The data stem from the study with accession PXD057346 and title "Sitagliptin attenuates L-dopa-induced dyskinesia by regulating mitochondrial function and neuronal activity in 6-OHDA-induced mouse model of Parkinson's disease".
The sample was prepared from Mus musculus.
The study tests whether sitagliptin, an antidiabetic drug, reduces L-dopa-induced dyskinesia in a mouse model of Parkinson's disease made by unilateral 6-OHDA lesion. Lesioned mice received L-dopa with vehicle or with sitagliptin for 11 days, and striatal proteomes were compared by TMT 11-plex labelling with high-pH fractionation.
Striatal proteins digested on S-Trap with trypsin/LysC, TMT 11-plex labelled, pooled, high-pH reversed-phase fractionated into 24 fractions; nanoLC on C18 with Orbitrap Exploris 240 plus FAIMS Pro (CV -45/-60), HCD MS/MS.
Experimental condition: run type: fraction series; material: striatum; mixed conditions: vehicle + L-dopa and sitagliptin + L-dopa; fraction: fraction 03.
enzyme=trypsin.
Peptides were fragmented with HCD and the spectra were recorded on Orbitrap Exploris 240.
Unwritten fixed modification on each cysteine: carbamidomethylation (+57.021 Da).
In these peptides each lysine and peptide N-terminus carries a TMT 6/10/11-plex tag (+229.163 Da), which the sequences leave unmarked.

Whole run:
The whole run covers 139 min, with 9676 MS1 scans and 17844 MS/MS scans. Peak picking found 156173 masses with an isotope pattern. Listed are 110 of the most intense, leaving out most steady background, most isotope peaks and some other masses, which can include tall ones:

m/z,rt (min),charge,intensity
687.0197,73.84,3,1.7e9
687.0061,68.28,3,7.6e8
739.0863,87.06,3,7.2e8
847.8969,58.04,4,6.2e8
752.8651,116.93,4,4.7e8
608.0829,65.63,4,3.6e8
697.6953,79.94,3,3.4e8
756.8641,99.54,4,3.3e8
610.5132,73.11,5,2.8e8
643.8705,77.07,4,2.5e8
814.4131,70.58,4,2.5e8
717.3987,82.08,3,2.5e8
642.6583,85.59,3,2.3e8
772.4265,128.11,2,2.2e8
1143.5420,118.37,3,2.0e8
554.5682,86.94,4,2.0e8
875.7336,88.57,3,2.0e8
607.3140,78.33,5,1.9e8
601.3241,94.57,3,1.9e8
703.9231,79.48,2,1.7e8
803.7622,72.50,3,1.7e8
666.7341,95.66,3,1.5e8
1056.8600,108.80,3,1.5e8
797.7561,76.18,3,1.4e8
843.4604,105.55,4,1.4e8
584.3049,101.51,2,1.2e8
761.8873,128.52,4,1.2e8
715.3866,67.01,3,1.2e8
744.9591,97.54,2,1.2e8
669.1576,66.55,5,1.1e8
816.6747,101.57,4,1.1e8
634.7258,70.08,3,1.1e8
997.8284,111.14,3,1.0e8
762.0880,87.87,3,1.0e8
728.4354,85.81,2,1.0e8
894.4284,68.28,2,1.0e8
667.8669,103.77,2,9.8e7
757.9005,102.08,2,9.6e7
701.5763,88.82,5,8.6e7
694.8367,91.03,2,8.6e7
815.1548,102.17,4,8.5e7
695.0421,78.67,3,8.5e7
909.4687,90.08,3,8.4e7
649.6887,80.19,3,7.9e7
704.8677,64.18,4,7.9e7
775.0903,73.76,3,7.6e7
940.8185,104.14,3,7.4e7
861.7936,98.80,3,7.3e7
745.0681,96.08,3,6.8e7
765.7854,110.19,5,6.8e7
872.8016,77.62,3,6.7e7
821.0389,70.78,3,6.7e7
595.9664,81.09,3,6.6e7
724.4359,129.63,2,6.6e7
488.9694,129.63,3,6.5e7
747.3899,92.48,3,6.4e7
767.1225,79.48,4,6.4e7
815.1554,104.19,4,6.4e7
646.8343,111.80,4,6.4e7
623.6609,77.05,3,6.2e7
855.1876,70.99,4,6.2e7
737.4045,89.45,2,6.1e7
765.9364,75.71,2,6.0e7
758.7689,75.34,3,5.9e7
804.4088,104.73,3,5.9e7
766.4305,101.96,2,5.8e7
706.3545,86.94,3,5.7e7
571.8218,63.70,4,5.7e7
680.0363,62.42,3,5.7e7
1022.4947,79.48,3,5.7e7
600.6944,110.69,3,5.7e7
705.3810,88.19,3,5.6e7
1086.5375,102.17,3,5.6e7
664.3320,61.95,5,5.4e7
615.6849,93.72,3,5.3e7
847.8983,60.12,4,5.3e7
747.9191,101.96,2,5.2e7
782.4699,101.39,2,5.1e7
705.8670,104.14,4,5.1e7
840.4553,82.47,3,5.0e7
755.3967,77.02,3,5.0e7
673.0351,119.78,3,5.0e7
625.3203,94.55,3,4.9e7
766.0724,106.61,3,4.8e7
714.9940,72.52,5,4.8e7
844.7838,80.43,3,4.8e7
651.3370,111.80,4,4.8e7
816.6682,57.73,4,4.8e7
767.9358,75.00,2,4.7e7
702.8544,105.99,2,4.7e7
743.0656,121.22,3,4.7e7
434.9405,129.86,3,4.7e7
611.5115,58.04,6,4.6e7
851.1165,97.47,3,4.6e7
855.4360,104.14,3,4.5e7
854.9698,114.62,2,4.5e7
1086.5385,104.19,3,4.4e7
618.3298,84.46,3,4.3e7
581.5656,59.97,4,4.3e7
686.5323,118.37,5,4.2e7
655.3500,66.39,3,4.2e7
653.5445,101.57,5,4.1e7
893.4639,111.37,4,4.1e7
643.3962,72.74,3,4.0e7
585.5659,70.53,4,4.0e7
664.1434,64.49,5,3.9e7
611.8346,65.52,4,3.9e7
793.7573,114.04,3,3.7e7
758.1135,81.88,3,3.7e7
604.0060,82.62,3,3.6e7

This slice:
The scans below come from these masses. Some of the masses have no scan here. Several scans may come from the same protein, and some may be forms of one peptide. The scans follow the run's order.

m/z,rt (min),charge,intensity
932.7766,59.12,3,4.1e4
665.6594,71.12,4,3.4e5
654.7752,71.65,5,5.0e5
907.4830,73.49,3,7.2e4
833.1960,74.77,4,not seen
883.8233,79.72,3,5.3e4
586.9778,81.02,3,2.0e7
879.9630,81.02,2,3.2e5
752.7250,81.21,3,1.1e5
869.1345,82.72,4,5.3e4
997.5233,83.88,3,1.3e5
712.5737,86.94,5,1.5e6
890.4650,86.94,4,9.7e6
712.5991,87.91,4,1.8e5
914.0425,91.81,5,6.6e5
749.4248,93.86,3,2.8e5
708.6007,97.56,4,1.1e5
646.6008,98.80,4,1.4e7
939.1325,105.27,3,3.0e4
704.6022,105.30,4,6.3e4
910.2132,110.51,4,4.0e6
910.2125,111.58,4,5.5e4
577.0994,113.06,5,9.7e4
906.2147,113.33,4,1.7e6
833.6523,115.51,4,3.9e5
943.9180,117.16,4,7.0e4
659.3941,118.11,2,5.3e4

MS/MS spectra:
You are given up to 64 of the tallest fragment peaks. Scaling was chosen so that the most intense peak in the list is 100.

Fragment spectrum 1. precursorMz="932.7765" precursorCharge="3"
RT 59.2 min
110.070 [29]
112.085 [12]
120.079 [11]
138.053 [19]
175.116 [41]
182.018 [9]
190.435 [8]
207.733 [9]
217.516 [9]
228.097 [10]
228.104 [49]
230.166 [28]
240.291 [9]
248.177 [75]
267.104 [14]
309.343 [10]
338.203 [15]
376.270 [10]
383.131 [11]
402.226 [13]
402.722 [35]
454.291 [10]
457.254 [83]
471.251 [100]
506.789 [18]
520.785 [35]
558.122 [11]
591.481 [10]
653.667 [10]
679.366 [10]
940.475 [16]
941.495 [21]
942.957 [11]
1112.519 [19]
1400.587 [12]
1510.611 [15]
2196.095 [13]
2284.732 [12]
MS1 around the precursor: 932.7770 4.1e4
Ion assignments: -
Ranking: unidentified

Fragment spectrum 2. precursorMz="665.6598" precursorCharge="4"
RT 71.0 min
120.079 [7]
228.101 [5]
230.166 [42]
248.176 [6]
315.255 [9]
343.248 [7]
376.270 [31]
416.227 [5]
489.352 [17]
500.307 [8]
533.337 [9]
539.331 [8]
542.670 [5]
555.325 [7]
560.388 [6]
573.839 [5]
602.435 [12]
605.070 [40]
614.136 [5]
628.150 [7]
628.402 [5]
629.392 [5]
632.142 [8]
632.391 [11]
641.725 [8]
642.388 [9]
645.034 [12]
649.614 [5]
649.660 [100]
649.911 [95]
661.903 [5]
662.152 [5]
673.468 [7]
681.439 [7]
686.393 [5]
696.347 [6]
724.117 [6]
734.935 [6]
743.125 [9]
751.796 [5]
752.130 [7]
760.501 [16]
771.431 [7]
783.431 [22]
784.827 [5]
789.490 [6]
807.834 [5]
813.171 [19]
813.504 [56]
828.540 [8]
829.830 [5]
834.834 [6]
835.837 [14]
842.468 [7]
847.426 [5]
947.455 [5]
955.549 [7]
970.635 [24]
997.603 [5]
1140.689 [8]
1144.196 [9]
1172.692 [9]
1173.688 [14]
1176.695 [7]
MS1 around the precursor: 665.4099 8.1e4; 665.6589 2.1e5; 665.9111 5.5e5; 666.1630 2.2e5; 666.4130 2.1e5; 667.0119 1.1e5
Ion assignments:
- 649.660: parent-CH4SO^4
- 649.911: parent-CH4SO^4+i
- 230.166: whole tag
- 605.070: y10^3
- 376.270: y1
- 970.635: y7
- 783.431: b5-CH4SO
- 489.352: y2
- 760.501: y5
- 602.435: y3
- 315.255: a1
- 673.468: y4
- 555.325: b3-CH4SO
- 343.248: b1
- 724.117: y13^3
- 847.426: b5
Ranking: {"LM(+15.99)EIDQKKPLSAIIK": "almost certain, 99%"}

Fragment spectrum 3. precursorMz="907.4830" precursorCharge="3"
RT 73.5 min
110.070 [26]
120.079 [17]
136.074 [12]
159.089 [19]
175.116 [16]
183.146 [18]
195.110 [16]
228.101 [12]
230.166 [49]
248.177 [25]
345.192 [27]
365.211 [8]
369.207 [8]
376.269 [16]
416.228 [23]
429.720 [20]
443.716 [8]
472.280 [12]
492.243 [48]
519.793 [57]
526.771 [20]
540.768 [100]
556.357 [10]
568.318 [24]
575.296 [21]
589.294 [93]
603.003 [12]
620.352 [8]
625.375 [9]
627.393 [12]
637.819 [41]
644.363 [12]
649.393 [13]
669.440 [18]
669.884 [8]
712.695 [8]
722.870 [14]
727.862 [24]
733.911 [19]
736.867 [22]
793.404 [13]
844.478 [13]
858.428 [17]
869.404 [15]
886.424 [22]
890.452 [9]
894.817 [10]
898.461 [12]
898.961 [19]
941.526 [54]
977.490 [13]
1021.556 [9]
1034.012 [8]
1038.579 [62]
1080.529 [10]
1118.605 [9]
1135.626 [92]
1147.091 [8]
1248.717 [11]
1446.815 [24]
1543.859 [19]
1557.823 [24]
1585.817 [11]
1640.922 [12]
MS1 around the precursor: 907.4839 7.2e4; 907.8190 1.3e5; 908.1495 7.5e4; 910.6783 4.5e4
Ion assignments:
- 540.768: b7^2
- 589.294: b8^2
- 1135.626: y11
- 1038.579: y10
- 519.793: y10^2
- 941.526: y9
- 230.166: whole tag
- 492.243: b6^2
- 637.819: b9^2
- 345.192: b1
- 1446.815: y14
- 1557.823: a12
- 568.318: y11^2
- 727.862: b11-H2O^2
- 736.867: b11^2
- 886.424: b5
- 1543.859: y15
- 858.428: a5
- 195.110: int. PP
- 175.116: y1
- 869.404: b5-NH3
- 793.404: b12^2
- 844.478: y8
- 644.363: y6
- 472.280: y4
- 1640.922: y16
- 1585.817: b12
- 1248.717: y12
- 1080.529: b7
- 1118.605: y11-NH3
- 1021.556: y10-NH3
- 443.716: b5^2
- 369.207: int. PSLA
Ranking: {"N(+0.98)RPCQPPPPPTLPPPSLATPLSR": "almost certain, 98%"}

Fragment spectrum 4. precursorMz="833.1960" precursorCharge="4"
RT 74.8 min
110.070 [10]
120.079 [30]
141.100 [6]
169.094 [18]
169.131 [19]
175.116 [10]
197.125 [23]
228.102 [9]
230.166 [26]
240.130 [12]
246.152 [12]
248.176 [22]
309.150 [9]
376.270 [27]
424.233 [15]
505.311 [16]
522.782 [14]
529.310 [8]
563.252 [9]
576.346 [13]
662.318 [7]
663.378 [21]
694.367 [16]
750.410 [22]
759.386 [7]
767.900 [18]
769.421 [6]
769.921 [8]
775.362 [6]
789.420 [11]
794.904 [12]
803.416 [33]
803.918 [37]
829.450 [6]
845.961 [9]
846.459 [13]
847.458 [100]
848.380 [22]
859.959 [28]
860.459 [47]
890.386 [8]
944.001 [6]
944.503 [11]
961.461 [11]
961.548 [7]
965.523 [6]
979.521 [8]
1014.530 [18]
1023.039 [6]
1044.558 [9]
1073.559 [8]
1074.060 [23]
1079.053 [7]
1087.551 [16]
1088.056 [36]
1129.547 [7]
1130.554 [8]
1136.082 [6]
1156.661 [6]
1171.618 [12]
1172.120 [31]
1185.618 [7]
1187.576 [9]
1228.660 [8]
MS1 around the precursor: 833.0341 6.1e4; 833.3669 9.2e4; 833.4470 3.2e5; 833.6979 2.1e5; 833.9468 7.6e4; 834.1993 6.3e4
Ion assignments:
- 847.458: y6
- 860.459: b14^2+i
- 803.918: b13^2+i
- 1088.056: b19^2+i
- 803.416: b13^2
- 120.079: immonium F
- 859.959: b14^2
- 376.270: y1
- 230.166: whole tag
- 197.125: int. PV
- 750.410: y5
- 663.378: y4
- 169.131: int. PV-CO
- 1014.530: b18-NH3^2
- 767.900: b12^2
- 169.094: int. PA
- 1087.551: b19^2
- 505.311: y2
- 694.367: b11^2
- 424.233: y6^2
- 522.782: b8^2
- 576.346: y3
- 794.904: b13-NH3^2
- 240.130: int. PAA
- 944.503: b16^2+i
- 1044.558: b8
- 979.521: b17^2
- 759.386: b12-NH3^2
- 1185.618: b21^2
- 1079.053: b19-NH3^2
- 1136.082: b20^2
- 1023.039: b18^2
- 1156.661: y9
- 829.450: y6-H2O
- 141.100: int. PA-CO
- 944.001: b16^2
Ranking: {"RRGSGSVDETLFALPAASEPVIPSSAEK": "almost certain, 99%"}

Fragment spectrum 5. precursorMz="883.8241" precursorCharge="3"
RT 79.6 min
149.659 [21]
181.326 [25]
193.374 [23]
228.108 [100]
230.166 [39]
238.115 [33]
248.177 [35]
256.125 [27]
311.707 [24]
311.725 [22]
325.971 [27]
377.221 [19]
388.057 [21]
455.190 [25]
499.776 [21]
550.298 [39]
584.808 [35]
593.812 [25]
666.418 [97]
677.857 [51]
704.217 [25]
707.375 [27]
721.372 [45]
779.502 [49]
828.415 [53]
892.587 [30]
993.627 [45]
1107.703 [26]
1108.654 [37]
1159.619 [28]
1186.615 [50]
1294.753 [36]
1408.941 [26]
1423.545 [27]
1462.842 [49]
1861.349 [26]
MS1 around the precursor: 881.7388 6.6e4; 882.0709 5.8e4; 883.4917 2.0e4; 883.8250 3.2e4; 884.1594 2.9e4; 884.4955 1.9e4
Ion assignments:
- 666.418: y6
- 828.415: b15^2
- 677.857: b12^2
- 1186.615: b10
- 1462.842: y14
- 779.502: y7
- 721.372: b13^2
- 993.627: y9
- 550.298: b9^2
- 230.166: whole tag
- 1108.654: y10
- 1294.753: y12
- 584.808: b10-H2O^2
- 238.115: int. SPA-H2O
- 892.587: y8
- 256.125: int. SPA
- 593.812: b10^2
- 499.776: b8^2
Ranking: {"ARPAAQSSTSPASVDTLLPALPLR at M+1": "highly likely, 90%"}

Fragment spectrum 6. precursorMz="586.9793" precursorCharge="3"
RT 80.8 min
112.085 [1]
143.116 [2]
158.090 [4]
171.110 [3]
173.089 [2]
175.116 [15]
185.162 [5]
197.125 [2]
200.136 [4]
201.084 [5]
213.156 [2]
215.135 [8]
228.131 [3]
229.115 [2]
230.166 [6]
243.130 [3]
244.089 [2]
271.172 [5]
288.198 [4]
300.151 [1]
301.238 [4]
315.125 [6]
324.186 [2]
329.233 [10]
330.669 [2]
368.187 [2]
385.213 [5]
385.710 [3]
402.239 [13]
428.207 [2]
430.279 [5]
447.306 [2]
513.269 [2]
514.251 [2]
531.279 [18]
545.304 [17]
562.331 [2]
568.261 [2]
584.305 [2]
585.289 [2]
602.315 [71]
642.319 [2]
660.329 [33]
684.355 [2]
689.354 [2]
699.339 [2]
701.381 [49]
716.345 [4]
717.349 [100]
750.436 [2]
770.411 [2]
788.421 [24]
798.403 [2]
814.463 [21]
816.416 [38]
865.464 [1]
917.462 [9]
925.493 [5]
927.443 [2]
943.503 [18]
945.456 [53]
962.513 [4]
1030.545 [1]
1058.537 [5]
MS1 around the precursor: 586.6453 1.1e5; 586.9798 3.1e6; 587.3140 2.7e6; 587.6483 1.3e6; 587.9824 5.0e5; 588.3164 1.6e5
Ion assignments:
- 717.349: b5
- 602.315: y5
- 945.456: b7
- 701.381: y6
- 816.416: b6
- 660.329: b4
- 788.421: a6
- 814.463: y7
- 943.503: y8
- 531.279: y4
- 545.304: b3
- 175.116: y1
- 402.239: y3
- 329.233: b1
- 917.462: a7
- 215.135: int. EL-CO
- 315.125: int. AEN
- 230.166: whole tag
- 201.084: int. AE
- 1058.537: b8
- 185.162: int. LV-CO
- 385.213: y3-NH3
- 430.279: b2
- 925.493: y8-H2O
- 271.172: y2-NH3
- 301.238: a1
- 158.090: y1-NH3
- 288.198: y2
- 200.136: int. NL-CO
- 243.130: int. EL
- 171.110: int. VA
- 228.131: int. NL
- 244.089: int. EN
- 585.289: y5-NH3
- 143.116: int. VA-CO
- 689.354: a5
- 513.269: y4-H2O
- 428.207: int. AENL
- 699.339: b5-H2O
- 173.089: int. AE-CO
- 213.156: int. LV
- 229.115: int. VE
- 584.305: y5-H2O
- 642.319: b4-H2O
- 514.251: y4-NH3
- 798.403: b6-H2O
- 684.355: y6-NH3
- 927.443: b7-H2O
- 112.085: immonium R-NH3
- 300.151: int. VAE
- 1030.545: a8
Ranking: {"VTDDGVELVAENLR": "almost certain, 99%"}

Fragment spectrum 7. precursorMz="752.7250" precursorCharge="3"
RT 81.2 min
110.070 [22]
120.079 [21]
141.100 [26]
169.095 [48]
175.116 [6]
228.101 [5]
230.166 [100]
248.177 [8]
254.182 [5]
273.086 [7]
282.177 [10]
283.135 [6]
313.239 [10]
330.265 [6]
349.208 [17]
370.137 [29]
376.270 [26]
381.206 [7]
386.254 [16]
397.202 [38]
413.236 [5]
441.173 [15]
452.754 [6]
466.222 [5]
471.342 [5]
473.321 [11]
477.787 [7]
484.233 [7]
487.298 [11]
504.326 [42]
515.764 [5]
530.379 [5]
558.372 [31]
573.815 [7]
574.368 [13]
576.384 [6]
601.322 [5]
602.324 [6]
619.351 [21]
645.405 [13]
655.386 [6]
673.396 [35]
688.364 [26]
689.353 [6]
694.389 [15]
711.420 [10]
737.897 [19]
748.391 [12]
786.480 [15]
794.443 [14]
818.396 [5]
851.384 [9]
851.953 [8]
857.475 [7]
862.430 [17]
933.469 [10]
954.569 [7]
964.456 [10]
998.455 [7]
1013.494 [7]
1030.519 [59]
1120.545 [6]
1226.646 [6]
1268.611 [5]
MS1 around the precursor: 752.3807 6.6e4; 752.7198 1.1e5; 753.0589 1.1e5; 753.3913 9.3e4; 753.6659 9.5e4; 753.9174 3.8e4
Ion assignments:
- 230.166: whole tag
- 120.079: immonium F
- 964.456: y8
- 381.206: b4^2
- 1120.545: y10
- 175.116: y1
- 602.324: y5+i
- 601.322: y5
Ranking: {"RM(+15.99)IDQVFGVFESPELSR at M+1": "less likely, 35%"}

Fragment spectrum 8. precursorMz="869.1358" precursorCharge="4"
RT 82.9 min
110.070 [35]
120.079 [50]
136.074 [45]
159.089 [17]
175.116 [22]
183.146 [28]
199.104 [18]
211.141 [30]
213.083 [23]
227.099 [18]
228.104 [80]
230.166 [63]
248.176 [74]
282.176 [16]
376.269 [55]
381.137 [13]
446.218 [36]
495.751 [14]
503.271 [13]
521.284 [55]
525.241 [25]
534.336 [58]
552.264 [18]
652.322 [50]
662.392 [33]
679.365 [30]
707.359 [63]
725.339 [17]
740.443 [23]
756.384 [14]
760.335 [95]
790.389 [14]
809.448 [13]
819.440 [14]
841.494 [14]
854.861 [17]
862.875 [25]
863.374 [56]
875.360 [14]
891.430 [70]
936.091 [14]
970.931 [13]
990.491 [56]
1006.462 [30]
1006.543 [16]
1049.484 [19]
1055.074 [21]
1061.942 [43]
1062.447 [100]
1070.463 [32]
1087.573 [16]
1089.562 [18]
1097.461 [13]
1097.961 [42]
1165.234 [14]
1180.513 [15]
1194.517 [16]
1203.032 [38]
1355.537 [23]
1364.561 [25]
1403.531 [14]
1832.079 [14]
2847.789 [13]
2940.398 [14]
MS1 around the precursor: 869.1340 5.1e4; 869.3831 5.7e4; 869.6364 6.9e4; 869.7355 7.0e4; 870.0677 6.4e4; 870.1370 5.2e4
Ion assignments:
- 1062.447: b25^3
- 760.335: y6
- 707.359: b4
- 230.166: whole tag
- 521.284: b3
- 120.079: immonium F
- 136.074: immonium Y
- 1061.942: y17^2
- 110.070: immonium H
- 1070.463: b7
- 1006.462: b7-CH4SO
- 679.365: a4
- 862.875: y13^2
- 1355.537: y10
- 175.116: y1
- 159.089: immonium W
- 282.176: int. PLA
- 875.360: y7
- 1097.461: y18^2
- 503.271: b3-H2O
Ranking: {"FGSWM(+15.99)TDPLAPEGDNRVWYMDGYHNNR": "highly likely, 90%"}

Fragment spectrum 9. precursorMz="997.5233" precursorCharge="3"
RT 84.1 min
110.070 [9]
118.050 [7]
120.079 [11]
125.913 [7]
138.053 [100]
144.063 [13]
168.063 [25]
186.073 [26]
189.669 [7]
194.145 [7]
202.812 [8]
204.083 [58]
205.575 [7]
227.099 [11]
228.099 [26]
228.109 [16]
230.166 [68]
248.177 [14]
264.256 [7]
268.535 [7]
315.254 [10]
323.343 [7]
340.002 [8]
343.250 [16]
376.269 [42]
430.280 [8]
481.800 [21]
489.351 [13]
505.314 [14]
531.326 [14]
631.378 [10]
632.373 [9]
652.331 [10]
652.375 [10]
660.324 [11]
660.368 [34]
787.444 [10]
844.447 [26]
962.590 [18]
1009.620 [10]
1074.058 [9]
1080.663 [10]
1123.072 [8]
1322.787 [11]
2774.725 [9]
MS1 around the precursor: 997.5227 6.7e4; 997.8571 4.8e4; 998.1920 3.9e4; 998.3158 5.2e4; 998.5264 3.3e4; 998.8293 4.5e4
Ion assignments:
- 230.166: whole tag
- 376.269: y1
- 660.368: b4
- 844.447: b6
- 343.250: b1
- 531.326: b3
- 505.314: y2
- 120.079: immonium F
- 1322.787: y7
- 652.375: y3
- 1009.620: y4
- 315.254: a1
- 1080.663: y5
- 1074.058: y14^2
- 632.373: a4
- 430.280: b2
Ranking: {"LSTEPSPEFSNYSEIAKFEK": "almost certain, 99%"}

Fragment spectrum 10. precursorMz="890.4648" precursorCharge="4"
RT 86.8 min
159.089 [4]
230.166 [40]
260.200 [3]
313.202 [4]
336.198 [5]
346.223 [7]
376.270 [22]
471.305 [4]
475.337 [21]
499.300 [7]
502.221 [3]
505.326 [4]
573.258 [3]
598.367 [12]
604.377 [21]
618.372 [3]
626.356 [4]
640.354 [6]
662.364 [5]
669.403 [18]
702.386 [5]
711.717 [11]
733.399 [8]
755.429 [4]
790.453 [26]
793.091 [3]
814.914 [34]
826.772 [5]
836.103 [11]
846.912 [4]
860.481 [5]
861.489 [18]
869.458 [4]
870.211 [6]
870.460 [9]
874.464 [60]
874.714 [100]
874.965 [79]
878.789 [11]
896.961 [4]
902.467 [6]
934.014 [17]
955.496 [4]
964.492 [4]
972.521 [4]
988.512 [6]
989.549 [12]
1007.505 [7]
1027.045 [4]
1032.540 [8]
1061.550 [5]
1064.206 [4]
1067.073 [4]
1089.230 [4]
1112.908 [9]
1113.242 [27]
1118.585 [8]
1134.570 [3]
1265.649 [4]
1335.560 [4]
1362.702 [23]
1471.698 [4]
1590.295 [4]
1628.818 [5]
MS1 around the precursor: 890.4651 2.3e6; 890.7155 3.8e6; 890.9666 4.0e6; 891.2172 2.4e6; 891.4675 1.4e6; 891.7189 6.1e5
Ion assignments:
- 874.714: parent-CH4SO^4+i
- 874.965: parent-CH4SO^4+2i
- 874.464: parent-CH4SO^4
- 230.166: whole tag
- 790.453: y4
- 1362.702: y9
- 376.270: y1
- 475.337: y2
- 604.377: y3
- 861.489: y5
- 669.403: b5-CH4SO
- 934.014: y11^2
- 598.367: b4-CH4SO
- 989.549: y6
- 733.399: b5
- 1032.540: y22^3
- 1118.585: y7
- 499.300: b3-CH4SO
- 1061.550: y23^3
- 1628.818: b13-CH4SO
- 860.481: y10^2
- 662.364: b4
- 846.912: b13^2
- 159.089: immonium W
- 972.521: y6-NH3
- 1265.649: y8
- 1027.045: y13^2
- 573.258: int. PFEQA
- 502.221: int. PFEQ
Ranking: {"M(+15.99)SVVAPVREEYADFKPFEQAWEVK": "almost certain, 99%"}

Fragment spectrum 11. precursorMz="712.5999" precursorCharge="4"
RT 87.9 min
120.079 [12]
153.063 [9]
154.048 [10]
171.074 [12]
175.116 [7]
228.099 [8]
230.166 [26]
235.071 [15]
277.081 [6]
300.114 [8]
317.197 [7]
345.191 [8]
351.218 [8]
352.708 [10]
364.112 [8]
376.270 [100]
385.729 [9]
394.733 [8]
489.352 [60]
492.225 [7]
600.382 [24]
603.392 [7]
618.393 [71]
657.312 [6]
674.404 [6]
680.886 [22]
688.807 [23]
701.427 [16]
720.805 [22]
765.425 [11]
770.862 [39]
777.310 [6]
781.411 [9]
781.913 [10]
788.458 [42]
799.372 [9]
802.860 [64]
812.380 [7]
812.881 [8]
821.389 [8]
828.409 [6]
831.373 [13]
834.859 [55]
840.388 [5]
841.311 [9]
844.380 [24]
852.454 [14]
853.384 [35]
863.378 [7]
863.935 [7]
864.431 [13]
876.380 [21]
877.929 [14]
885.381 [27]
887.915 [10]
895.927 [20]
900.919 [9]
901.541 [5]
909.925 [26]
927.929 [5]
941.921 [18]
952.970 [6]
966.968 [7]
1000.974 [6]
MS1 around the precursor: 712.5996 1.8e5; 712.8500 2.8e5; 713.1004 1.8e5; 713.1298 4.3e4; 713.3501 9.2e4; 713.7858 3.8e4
Ion assignments:
- 376.270: y1
- 618.393: y3
- 489.352: y2
- 834.859: b12^2
- 788.458: y5-CH4SO
- 885.381: b13^2
- 230.166: whole tag
- 600.382: y3-H2O
- 720.805: b10^2
- 876.380: b13-H2O^2
- 941.921: b14^2
- 701.427: y4-CH4SO
- 235.071: int. SM(+15.99)
- 852.454: y5
- 765.425: y4
- 841.311: b5
- 364.112: int. SM(+15.99)E
- 345.191: b1
- 317.197: a1
- 277.081: int. M(+15.99)E
- 901.541: y6-CH4SO
Ranking: {"DMM(+31.99)SDLTRNDLDTLLSM(+15.99)EIK": "about even, 45%", "DM(+31.99)MSDLTRNDLDTLLSM(+15.99)EIK": "about even, 45%"}

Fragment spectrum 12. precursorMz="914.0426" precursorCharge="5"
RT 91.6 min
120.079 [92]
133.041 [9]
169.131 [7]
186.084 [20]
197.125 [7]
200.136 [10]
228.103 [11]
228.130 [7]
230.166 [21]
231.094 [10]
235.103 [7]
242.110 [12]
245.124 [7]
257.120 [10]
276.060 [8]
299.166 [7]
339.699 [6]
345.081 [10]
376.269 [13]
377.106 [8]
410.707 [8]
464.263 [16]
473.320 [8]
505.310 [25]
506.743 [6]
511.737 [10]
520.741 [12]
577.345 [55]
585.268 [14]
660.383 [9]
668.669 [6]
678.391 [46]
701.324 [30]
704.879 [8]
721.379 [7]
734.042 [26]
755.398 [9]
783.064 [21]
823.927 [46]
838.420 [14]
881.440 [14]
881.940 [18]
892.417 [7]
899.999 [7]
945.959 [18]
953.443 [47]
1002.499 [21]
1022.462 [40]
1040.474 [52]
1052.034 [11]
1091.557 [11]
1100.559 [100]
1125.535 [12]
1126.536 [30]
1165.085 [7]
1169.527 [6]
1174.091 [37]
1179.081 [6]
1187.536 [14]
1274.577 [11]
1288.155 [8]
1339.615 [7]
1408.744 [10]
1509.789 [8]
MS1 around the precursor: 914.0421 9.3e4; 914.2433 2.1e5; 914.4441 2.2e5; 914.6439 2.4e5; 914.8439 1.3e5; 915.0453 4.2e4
Ion assignments:
- 1100.559: y15^2
- 120.079: immonium F
- 577.345: b3
- 1040.474: b7
- 953.443: b6
- 823.927: y10^2
- 678.391: b4
- 1022.462: b7-H2O
- 1174.091: y16^2
- 734.042: y15^3
- 505.310: y2
- 783.064: y16^3
- 230.166: whole tag
- 1002.499: y13^2
- 186.084: int. AN
- 945.959: y12^2
- 881.940: y11^2+i
- 464.263: b2
- 838.420: b5
- 881.440: y11^2
- 1187.536: b8
- 376.269: y1
- 1274.577: b9
- 1052.034: y14^2
- 1091.557: y15-H2O^2
- 257.120: int. AAN
- 231.094: int. TE
- 1408.744: y8
- 200.136: int. NI-CO
- 755.398: y9^2
- 133.041: immonium C(cam)
- 660.383: b4-H2O
- 704.879: y8^2
- 1509.789: y9
- 276.060: int. CD
- 377.106: int. TCD
- 1165.085: y16-H2O^2
- 228.130: int. NI
- 299.166: int. ANI
- 169.131: int. PV-CO
- 235.103: int. SF
- 197.125: int. PV
- 245.124: int. FP
- 721.379: y4
- 668.669: y13^3
- 1169.527: b8-H2O
Ranking: {"AYITCDSFSSATESTAANIFPVLEDHTSENKTDEK": "almost certain, 99%"}

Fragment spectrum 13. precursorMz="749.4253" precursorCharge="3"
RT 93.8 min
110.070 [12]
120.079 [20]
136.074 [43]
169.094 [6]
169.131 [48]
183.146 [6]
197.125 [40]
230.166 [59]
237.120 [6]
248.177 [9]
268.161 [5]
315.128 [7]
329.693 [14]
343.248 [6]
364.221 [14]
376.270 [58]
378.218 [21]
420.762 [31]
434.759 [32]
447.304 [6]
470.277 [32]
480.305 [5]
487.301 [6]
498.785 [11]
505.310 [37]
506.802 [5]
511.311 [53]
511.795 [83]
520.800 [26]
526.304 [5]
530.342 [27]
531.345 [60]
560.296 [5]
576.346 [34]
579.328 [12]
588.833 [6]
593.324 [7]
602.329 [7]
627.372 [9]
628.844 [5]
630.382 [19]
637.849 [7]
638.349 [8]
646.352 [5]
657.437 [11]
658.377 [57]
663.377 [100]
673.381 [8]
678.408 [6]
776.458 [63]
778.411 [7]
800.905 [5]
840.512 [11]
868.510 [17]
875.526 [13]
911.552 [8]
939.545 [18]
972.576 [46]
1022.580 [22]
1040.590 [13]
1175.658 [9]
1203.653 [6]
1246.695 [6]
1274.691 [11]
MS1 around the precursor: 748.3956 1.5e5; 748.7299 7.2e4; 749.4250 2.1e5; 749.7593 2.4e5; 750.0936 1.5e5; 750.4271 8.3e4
Ion assignments:
- 663.377: y4
- 511.795: b7-H2O^2
- 776.458: y5
- 230.166: whole tag
- 376.270: y1
- 169.131: int. PV-CO
- 972.576: y7
- 136.074: immonium Y
- 197.125: int. PV
- 505.310: y2
- 576.346: y3
- 434.759: b5^2
- 470.277: b6^2
- 520.800: b7^2
- 1022.580: b7-H2O
- 378.218: b4^2
- 120.079: immonium F
- 939.545: b6
- 868.510: b5
- 1040.590: b7
- 875.526: y6
- 110.070: immonium H
- 840.512: a5
- 1274.691: b9
- 1175.658: a8
- 627.372: b3
- 911.552: a6
- 638.349: b9^2+i
- 593.324: b8-H2O^2
- 637.849: b9^2
- 602.329: b8^2
- 1203.653: b8
- 1246.695: a9
- 343.248: b1
- 169.094: int. AP
- 487.301: y2-H2O
- 646.352: y4-NH3
- 480.305: b2
- 628.844: b9-H2O^2
- 268.161: int. APV
Ranking: {"IHFQLATYAPVISAEK": "more likely than not, 75%"}

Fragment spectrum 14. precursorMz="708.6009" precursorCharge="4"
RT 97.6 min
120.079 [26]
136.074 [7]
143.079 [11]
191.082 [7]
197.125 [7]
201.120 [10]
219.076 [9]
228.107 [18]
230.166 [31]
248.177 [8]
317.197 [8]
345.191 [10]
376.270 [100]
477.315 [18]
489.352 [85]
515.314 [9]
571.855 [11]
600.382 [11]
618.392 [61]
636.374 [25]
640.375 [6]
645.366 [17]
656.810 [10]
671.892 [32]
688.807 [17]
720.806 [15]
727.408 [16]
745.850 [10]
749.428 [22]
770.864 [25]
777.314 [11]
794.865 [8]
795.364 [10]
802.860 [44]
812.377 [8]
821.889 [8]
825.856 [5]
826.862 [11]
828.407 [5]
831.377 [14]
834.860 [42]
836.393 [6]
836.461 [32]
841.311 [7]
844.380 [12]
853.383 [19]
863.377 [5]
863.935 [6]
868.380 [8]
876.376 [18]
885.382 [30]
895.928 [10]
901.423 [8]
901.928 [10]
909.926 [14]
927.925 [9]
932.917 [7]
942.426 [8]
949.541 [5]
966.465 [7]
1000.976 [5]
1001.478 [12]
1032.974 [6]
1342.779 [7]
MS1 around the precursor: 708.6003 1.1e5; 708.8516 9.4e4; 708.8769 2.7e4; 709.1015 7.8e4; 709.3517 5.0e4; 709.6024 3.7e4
Ion assignments:
- 376.270: y1
- 489.352: y2
- 618.392: y3
- 834.860: b12^2
- 836.461: y5
- 230.166: whole tag
- 885.382: b13^2
- 749.428: y4
- 876.376: b13-H2O^2
- 720.806: b10^2
- 600.382: y3-H2O
- 777.314: b5-CH4SO
- 201.120: int. LS
- 345.191: b1
- 219.076: int. SM
- 317.197: a1
- 191.082: int. SM-CO
- 932.917: b14-H2O^2
- 841.311: b5
- 1032.974: b16-H2O^2
- 949.541: y6
- 825.856: b12-H2O^2
Ranking: {"DM(+15.99)M(+15.99)SDLTRNDLDTLLSMEIK": "almost certain, 99%"}

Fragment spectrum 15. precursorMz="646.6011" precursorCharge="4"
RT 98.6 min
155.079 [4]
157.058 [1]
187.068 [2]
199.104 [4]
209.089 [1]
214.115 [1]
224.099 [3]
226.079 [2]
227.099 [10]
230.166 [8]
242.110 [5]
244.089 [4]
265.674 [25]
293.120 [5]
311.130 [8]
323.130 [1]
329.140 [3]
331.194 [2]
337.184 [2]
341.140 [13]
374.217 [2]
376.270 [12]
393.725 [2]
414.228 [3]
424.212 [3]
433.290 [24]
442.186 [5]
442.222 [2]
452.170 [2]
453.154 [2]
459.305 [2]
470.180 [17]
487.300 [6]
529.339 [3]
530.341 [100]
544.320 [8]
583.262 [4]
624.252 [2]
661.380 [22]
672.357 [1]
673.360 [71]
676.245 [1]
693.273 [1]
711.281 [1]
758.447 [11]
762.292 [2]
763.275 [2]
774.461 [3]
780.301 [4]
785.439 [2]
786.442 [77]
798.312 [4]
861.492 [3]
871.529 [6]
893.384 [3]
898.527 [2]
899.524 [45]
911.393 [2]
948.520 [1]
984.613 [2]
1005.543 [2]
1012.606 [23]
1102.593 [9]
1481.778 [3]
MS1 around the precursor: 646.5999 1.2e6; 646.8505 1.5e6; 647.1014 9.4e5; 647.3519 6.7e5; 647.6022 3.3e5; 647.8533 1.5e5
Ion assignments:
- 530.341: y3
- 786.442: b6
- 673.360: b5
- 899.524: b7
- 265.674: y3^2
- 433.290: y2
- 1012.606: b8
- 661.380: y4
- 470.180: int. PENE
- 341.140: int. PEN
- 376.270: y1
- 758.447: a6
- 227.099: int. PE
- 1102.593: y9
- 544.320: b4
- 230.166: whole tag
- 871.529: a7
- 487.300: b3
- 242.110: int. PGS
- 244.089: int. EN
- 155.079: int. PG
- 199.104: int. PE-CO
- 224.099: int. PGS-H2O
- 861.492: y6
- 329.140: int. PGSS
- 774.461: y5
- 1481.778: b12
- 226.079: int. EN-H2O
- 331.194: y4^2
- 442.222: int. PGSSI
- 187.068: int. GE
- 374.217: b2
- 624.252: int. PENEPG
- 1005.543: y8
- 459.305: a3
- 984.613: a8
- 209.089: int. PE-H2O
- 323.130: int. PEN-H2O
- 948.520: y7
Ranking: {"SGLGELILPENEPGSSIMPGK": "almost certain, 99%"}

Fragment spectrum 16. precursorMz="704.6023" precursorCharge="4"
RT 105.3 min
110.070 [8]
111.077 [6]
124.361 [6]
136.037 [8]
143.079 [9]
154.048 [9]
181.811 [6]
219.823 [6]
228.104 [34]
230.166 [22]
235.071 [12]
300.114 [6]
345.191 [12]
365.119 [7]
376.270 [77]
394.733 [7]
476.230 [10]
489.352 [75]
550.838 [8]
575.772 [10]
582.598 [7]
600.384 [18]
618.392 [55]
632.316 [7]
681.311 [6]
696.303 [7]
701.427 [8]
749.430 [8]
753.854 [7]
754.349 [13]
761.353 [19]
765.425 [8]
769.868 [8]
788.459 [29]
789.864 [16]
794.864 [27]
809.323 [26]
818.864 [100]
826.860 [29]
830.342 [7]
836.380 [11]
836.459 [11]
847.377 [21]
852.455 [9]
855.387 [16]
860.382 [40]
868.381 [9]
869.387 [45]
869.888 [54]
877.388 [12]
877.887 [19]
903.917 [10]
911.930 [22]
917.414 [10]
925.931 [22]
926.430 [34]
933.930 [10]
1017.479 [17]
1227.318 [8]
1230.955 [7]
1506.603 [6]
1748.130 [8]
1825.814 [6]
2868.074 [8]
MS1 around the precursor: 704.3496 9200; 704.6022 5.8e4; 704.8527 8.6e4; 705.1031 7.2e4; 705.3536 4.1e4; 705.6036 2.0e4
Relative to scan 14, this peptide measures about 15.99 Da lighter. Shared peaks include that scan's b1, y1, y2 and y3.
Ion assignments:
- 818.864: b12^2
- 376.270: y1
- 489.352: y2
- 618.392: y3
- 869.888: b13^2+i
- 869.387: b13^2
- 860.382: b13-H2O^2
- 926.430: b14^2+i
- 788.459: y5-CH4SO
- 809.323: b5
- 925.931: b14^2
- 230.166: whole tag
- 761.353: b11^2
- 600.384: y3-H2O
- 1017.479: b16-NH3^2
- 345.191: b1
- 235.071: int. SM(+15.99)
- 917.414: b14-NH3^2
- 476.230: b2
- 852.455: y5
- 701.427: y4-CH4SO
- 765.425: y4
- 696.303: b10-NH3^2
Ranking: {"DMMSDLTRNDLDTLLSM(+15.99)EIK": "almost certain, 99%"}

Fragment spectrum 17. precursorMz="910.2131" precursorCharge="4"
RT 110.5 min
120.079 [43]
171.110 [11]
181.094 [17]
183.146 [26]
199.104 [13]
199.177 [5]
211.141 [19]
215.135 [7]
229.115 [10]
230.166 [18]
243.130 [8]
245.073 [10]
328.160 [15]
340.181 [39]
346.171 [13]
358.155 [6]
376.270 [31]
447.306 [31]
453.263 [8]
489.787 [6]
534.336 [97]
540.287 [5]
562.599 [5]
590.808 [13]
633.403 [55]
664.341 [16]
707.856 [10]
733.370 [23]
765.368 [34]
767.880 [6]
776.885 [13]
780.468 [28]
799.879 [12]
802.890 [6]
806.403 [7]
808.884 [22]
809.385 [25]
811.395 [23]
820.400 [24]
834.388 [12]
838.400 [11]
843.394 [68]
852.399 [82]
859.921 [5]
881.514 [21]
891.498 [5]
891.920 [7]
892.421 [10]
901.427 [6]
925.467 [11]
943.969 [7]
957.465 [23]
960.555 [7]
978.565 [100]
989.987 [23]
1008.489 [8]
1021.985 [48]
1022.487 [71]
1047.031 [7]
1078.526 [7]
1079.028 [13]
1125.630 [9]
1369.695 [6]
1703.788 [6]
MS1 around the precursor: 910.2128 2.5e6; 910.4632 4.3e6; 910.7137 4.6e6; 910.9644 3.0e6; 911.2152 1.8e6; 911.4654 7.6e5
Ion assignments:
- 978.565: y7
- 534.336: y3
- 852.399: b11^2
- 1022.487: b14^2+i
- 843.394: b11-H2O^2
- 633.403: y4
- 1021.985: b14^2
- 120.079: immonium F
- 340.181: int. PIE
- 765.368: b9^2
- 447.306: y2
- 376.270: y1
- 780.468: y5
- 183.146: int. PI-CO
- 809.385: b10^2+i
- 957.465: b13^2
- 808.884: b10^2
- 881.514: y6
- 211.141: int. PI
- 230.166: whole tag
- 181.094: int. PT-H2O
- 664.341: b7^2
- 328.160: int. FPT-H2O
- 346.171: int. FPT
- 590.808: b6^2
- 199.104: int. PT
- 1079.028: b15^2+i
- 799.879: b10-H2O^2
- 171.110: int. PT-CO
- 245.073: int. DE
- 229.115: int. ID
- 707.856: b8^2
- 892.421: b12-H2O^2+i
- 1125.630: y8
- 453.263: int. PIEI
- 243.130: int. IE
- 891.920: b12-H2O^2
- 1078.526: b15^2
- 960.555: y7-H2O
- 215.135: int. IE-CO
- 1703.788: b11
- 489.787: y7^2
- 1369.695: y10
- 358.155: int. IDE
- 540.287: b5^2
Ranking: {"M(+15.99)KESETFSDSSPIEIIDEFPTFVSAK": "almost certain, 99%"}

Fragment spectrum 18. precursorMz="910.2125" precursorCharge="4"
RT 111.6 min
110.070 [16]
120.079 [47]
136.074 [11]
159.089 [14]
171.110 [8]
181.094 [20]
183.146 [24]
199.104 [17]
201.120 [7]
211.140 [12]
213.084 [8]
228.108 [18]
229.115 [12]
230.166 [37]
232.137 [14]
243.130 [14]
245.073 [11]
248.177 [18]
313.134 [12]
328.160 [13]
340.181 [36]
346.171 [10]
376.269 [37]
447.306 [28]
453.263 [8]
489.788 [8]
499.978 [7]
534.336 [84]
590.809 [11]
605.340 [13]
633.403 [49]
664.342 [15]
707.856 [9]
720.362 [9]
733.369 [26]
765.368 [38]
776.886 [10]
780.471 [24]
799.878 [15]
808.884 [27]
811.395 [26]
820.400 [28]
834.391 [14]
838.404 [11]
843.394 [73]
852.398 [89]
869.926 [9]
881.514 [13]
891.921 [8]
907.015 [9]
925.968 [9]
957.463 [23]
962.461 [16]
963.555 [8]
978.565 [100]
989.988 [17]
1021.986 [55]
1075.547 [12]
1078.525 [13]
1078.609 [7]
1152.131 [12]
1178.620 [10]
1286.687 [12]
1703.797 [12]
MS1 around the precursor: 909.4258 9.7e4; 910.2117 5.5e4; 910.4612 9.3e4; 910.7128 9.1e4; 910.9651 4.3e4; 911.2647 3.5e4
The same precursor as scan 17. Shared peaks include that scan's y1, y2, y3, y4, y5, y6, y7 and y7^2.
Ion assignments:
- 978.565: y7
- 852.398: b11^2
- 534.336: y3
- 843.394: b11-H2O^2
- 1021.986: b14^2
- 633.403: y4
- 120.079: immonium F
- 765.368: b9^2
- 230.166: whole tag
- 376.269: y1
- 340.181: int. PIE
- 447.306: y2
- 808.884: b10^2
- 780.471: y5
- 183.146: int. PI-CO
- 957.463: b13^2
- 181.094: int. PT-H2O
- 199.104: int. PT
- 664.342: b7^2
- 799.878: b10-H2O^2
- 243.130: int. IE
- 328.160: int. FPT-H2O
- 1078.525: b15^2
- 881.514: y6
- 211.140: int. PI
- 229.115: int. ID
- 1703.797: b11
- 590.809: b6^2
- 245.073: int. DE
- 346.171: int. FPT
- 707.856: b8^2
- 453.263: int. PIEI
- 891.921: b12-H2O^2
- 171.110: int. PT-CO
- 489.788: y7^2
- 201.120: int. ID-CO
Ranking: {"M(+15.99)KESETFSDSSPIEIIDEFPTFVSAK": "almost certain, 99%"}

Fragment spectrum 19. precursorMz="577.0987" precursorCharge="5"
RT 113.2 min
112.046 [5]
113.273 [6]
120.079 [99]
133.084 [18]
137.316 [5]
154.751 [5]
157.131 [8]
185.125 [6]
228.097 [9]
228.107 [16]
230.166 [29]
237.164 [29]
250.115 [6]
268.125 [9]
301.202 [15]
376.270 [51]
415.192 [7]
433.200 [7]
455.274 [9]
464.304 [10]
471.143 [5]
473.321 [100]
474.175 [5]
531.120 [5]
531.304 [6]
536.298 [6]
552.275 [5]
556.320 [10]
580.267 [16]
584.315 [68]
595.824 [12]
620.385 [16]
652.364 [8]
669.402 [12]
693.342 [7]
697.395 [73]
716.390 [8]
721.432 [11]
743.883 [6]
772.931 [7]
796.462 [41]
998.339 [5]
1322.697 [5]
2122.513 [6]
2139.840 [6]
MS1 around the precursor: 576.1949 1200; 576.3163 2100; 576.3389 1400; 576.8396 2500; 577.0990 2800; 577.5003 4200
Ion assignments:
- 473.321: y2
- 120.079: immonium F
- 697.395: b5
- 584.315: b4
- 376.270: y1
- 796.462: b6
- 237.164: y2^2
- 230.166: whole tag
- 620.385: y3
- 580.267: int. PTSFF
- 301.202: b1
- 669.402: a5
- 721.432: y4
- 556.320: a4
- 455.274: b3
- 433.200: int. PTSF
Ranking: {"APGELVPTSFFIGDQN(+0.98)GEATFPK": "more likely than not, 80%"}

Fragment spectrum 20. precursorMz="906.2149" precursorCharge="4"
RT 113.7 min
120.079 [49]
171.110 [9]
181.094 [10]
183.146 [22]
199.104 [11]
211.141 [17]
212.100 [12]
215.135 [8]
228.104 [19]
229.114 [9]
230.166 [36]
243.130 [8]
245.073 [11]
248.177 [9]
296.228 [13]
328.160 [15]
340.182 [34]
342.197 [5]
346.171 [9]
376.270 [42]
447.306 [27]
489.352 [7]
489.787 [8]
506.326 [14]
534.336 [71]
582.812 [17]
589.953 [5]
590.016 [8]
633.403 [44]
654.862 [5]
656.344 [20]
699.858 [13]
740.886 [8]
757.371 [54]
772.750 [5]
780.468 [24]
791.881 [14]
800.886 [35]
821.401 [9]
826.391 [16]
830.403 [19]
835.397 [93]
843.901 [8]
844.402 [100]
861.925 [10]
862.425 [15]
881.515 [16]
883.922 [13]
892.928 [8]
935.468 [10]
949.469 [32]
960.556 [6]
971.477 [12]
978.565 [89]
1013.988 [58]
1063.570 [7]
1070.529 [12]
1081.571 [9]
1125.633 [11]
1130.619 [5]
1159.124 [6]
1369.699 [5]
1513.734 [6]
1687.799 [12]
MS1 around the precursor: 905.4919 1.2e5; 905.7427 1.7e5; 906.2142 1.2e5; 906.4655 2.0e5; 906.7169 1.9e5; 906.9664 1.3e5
Against scan 18, the neutral mass is about 15.99 Da lighter. Shared peaks include scan 18's y1, y2, y3, y4, y5, y6, y7 and y7^2. Shifted by that mass, divided by the ion's charge: that scan's b6^2 to 582.812, b7^2 to 656.344, b8^2 to 699.858, b9^2 to 757.371, b10^2 to 800.886.
Ion assignments:
- 844.402: b11^2
- 835.397: b11-H2O^2
- 978.565: y7
- 534.336: y3
- 1013.988: b14^2
- 757.371: b9^2
- 120.079: immonium F
- 633.403: y4
- 376.270: y1
- 230.166: whole tag
- 800.886: b10^2
- 340.182: int. PIE
- 949.469: b13^2
- 447.306: y2
- 780.468: y5
- 183.146: int. PI-CO
- 656.344: b7^2
- 582.812: b6^2
- 211.141: int. PI
- 881.515: y6
- 328.160: int. FPT-H2O
- 791.881: b10-H2O^2
- 699.858: b8^2
- 883.922: b12-H2O^2
- 1070.529: b15^2
- 1687.799: b11
- 1125.633: y8
- 245.073: int. DE
- 199.104: int. PT
- 181.094: int. PT-H2O
- 229.114: int. ID
- 171.110: int. PT-CO
- 346.171: int. FPT
- 215.135: int. IE-CO
- 489.787: y7^2
- 892.928: b12^2
- 243.130: int. IE
- 1063.570: b5
- 1513.734: b9
- 960.556: y7-H2O
- 1369.699: y10
- 342.197: int. IID
Ranking: {"MKESETFSDSSPIEIIDEFPTFVSAK": "almost certain, 99%"}

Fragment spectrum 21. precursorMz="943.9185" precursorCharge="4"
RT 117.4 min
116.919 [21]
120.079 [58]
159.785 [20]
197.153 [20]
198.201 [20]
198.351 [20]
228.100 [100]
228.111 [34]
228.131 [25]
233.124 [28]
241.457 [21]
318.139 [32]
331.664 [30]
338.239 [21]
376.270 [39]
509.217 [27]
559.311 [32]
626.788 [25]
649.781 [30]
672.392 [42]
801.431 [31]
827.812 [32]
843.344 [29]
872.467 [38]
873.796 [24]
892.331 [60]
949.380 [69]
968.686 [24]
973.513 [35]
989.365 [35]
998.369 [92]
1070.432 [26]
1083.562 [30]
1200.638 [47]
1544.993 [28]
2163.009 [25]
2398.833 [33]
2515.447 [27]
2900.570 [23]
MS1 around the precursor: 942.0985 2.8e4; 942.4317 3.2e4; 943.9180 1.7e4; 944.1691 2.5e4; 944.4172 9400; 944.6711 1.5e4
Ion assignments:
- 998.369: b15^2
- 949.380: b15-H3PO4^2
- 892.331: b13^2
- 120.079: immonium F
- 1200.638: y11
- 672.392: y6
- 872.467: y8
- 973.513: y9
- 989.365: b15-H2O^2
- 827.812: b12^2
- 559.311: y5
- 318.139: int. PYG
- 801.431: y7
- 1083.562: y10-H2O
- 649.781: b10-H3PO4^2
- 843.344: b13-H3PO4^2
- 228.131: int. VQ
Ranking: {"S(+79.97)QGPRDTDDDEEEPDPYGFIVQTAEIAEIAR": "about even, 60%", "SQGPRDT(+79.97)DDDEEEPDPYGFIVQTAEIAEIAR": "less likely, 20%"}

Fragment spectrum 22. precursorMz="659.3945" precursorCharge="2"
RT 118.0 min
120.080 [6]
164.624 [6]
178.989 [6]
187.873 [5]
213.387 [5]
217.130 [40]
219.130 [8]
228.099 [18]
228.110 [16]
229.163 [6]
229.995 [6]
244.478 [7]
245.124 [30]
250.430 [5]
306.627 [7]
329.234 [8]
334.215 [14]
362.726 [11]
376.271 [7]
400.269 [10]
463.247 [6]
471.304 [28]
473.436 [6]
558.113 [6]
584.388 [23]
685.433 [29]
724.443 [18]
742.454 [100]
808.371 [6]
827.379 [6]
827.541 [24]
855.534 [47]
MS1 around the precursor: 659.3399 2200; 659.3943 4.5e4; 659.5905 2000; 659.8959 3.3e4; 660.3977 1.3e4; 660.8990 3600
Ion assignments:
- 742.454: b6
- 855.534: b7
- 217.130: int. PF-CO
- 245.124: int. PF
- 685.433: b5
- 471.304: b3
- 827.541: a7
- 584.388: b4
- 724.443: b6-H2O
- 400.269: b2
- 219.130: y2
- 329.234: b1
- 463.247: y4
- 120.080: immonium F
Ranking: {"VAALTGLPFVT": "almost certain, 99%"}

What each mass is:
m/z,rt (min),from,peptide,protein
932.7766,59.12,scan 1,not assigned,-
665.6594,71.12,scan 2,LM(+15.99)EIDQKKPLSAIIK,Elmo1
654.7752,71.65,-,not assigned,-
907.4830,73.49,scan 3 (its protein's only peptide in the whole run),N(+0.98)RPCQPPPPPTLPPPSLATPLSR,Fbxl16 (rests on one peptide)
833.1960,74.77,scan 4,RRGSGSVDETLFALPAASEPVIPSSAEK,Rtn4
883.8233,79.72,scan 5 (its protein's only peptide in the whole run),ARPAAQSSTSPASVDTLLPALPLR at M+1,Cep170b (rests on one peptide)
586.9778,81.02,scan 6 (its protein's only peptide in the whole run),VTDDGVELVAENLR,Fbxl16 (rests on one peptide)
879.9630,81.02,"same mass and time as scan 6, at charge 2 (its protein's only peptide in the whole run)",VTDDGVELVAENLR,Fbxl16 (rests on one peptide)
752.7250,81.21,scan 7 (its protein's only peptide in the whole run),RM(+15.99)IDQVFGVFESPELSR at M+1 (only a guess),"Cep170b, if the peptide is right (rests on one peptide)"
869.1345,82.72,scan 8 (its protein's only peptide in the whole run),FGSWM(+15.99)TDPLAPEGDNRVWYMDGYHNNR,Olfm1 (rests on one peptide)
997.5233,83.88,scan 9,LSTEPSPEFSNYSEIAKFEK,Rtn4
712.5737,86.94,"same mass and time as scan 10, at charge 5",M(+15.99)SVVAPVREEYADFKPFEQAWEVK,Rtn4
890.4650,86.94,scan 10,M(+15.99)SVVAPVREEYADFKPFEQAWEVK,Rtn4
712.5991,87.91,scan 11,DMM(+31.99)SDLTRNDLDTLLSM(+15.99)EIK (site uncertain),Elmo1
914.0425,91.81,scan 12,AYITCDSFSSATESTAANIFPVLEDHTSENKTDEK,Rtn4
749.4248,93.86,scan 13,IHFQLATYAPVISAEK (uncertain),-
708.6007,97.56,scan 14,DM(+15.99)M(+15.99)SDLTRNDLDTLLSMEIK,Elmo1
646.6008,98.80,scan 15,SGLGELILPENEPGSSIMPGK,Fh
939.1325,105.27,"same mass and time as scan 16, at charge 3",DMMSDLTRNDLDTLLSM(+15.99)EIK,Elmo1
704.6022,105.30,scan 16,DMMSDLTRNDLDTLLSM(+15.99)EIK,Elmo1
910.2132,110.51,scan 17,M(+15.99)KESETFSDSSPIEIIDEFPTFVSAK,Rtn4
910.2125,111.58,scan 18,M(+15.99)KESETFSDSSPIEIIDEFPTFVSAK,Rtn4
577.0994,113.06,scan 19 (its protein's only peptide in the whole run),APGELVPTSFFIGDQN(+0.98)GEATFPK (uncertain),"Cep170b, if the peptide is right (rests on one peptide)"
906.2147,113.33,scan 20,MKESETFSDSSPIEIIDEFPTFVSAK,Rtn4
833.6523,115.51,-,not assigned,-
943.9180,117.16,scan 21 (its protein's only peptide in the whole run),S(+79.97)QGPRDTDDDEEEPDPYGFIVQTAEIAEIAR (uncertain),"Cep170b, if the peptide is right (rests on one peptide)"
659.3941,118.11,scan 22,VAALTGLPFVT,Fh

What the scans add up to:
- Scans 2, 11, 14 and 16: 2 peptides of Engulfment and cell motility protein 1 (Elmo1, Q8BPU7). These scans cover residues 21-35 and 676-695 of its 727 residues.
- Scans 3 and 6: 2 peptides of F-box/LRR-repeat protein 16 (Fbxl16, A2RT62). These scans cover residues 44-66 and 333-346 of its 479 residues.
- Scans 4, 9, 10, 12, 17, 18 and 20: 5 peptides of Reticulon-4 (Rtn4, Q99P72). These scans cover residues 162-189, 357-380, 440-474, 685-704 and 829-854 of its 1162 residues.
- Scans 15 and 22: 2 peptides of Fumarate hydratase, mitochondrial (Fh, P97807). These scans cover residues 294-304 and 348-368 of its 507 residues.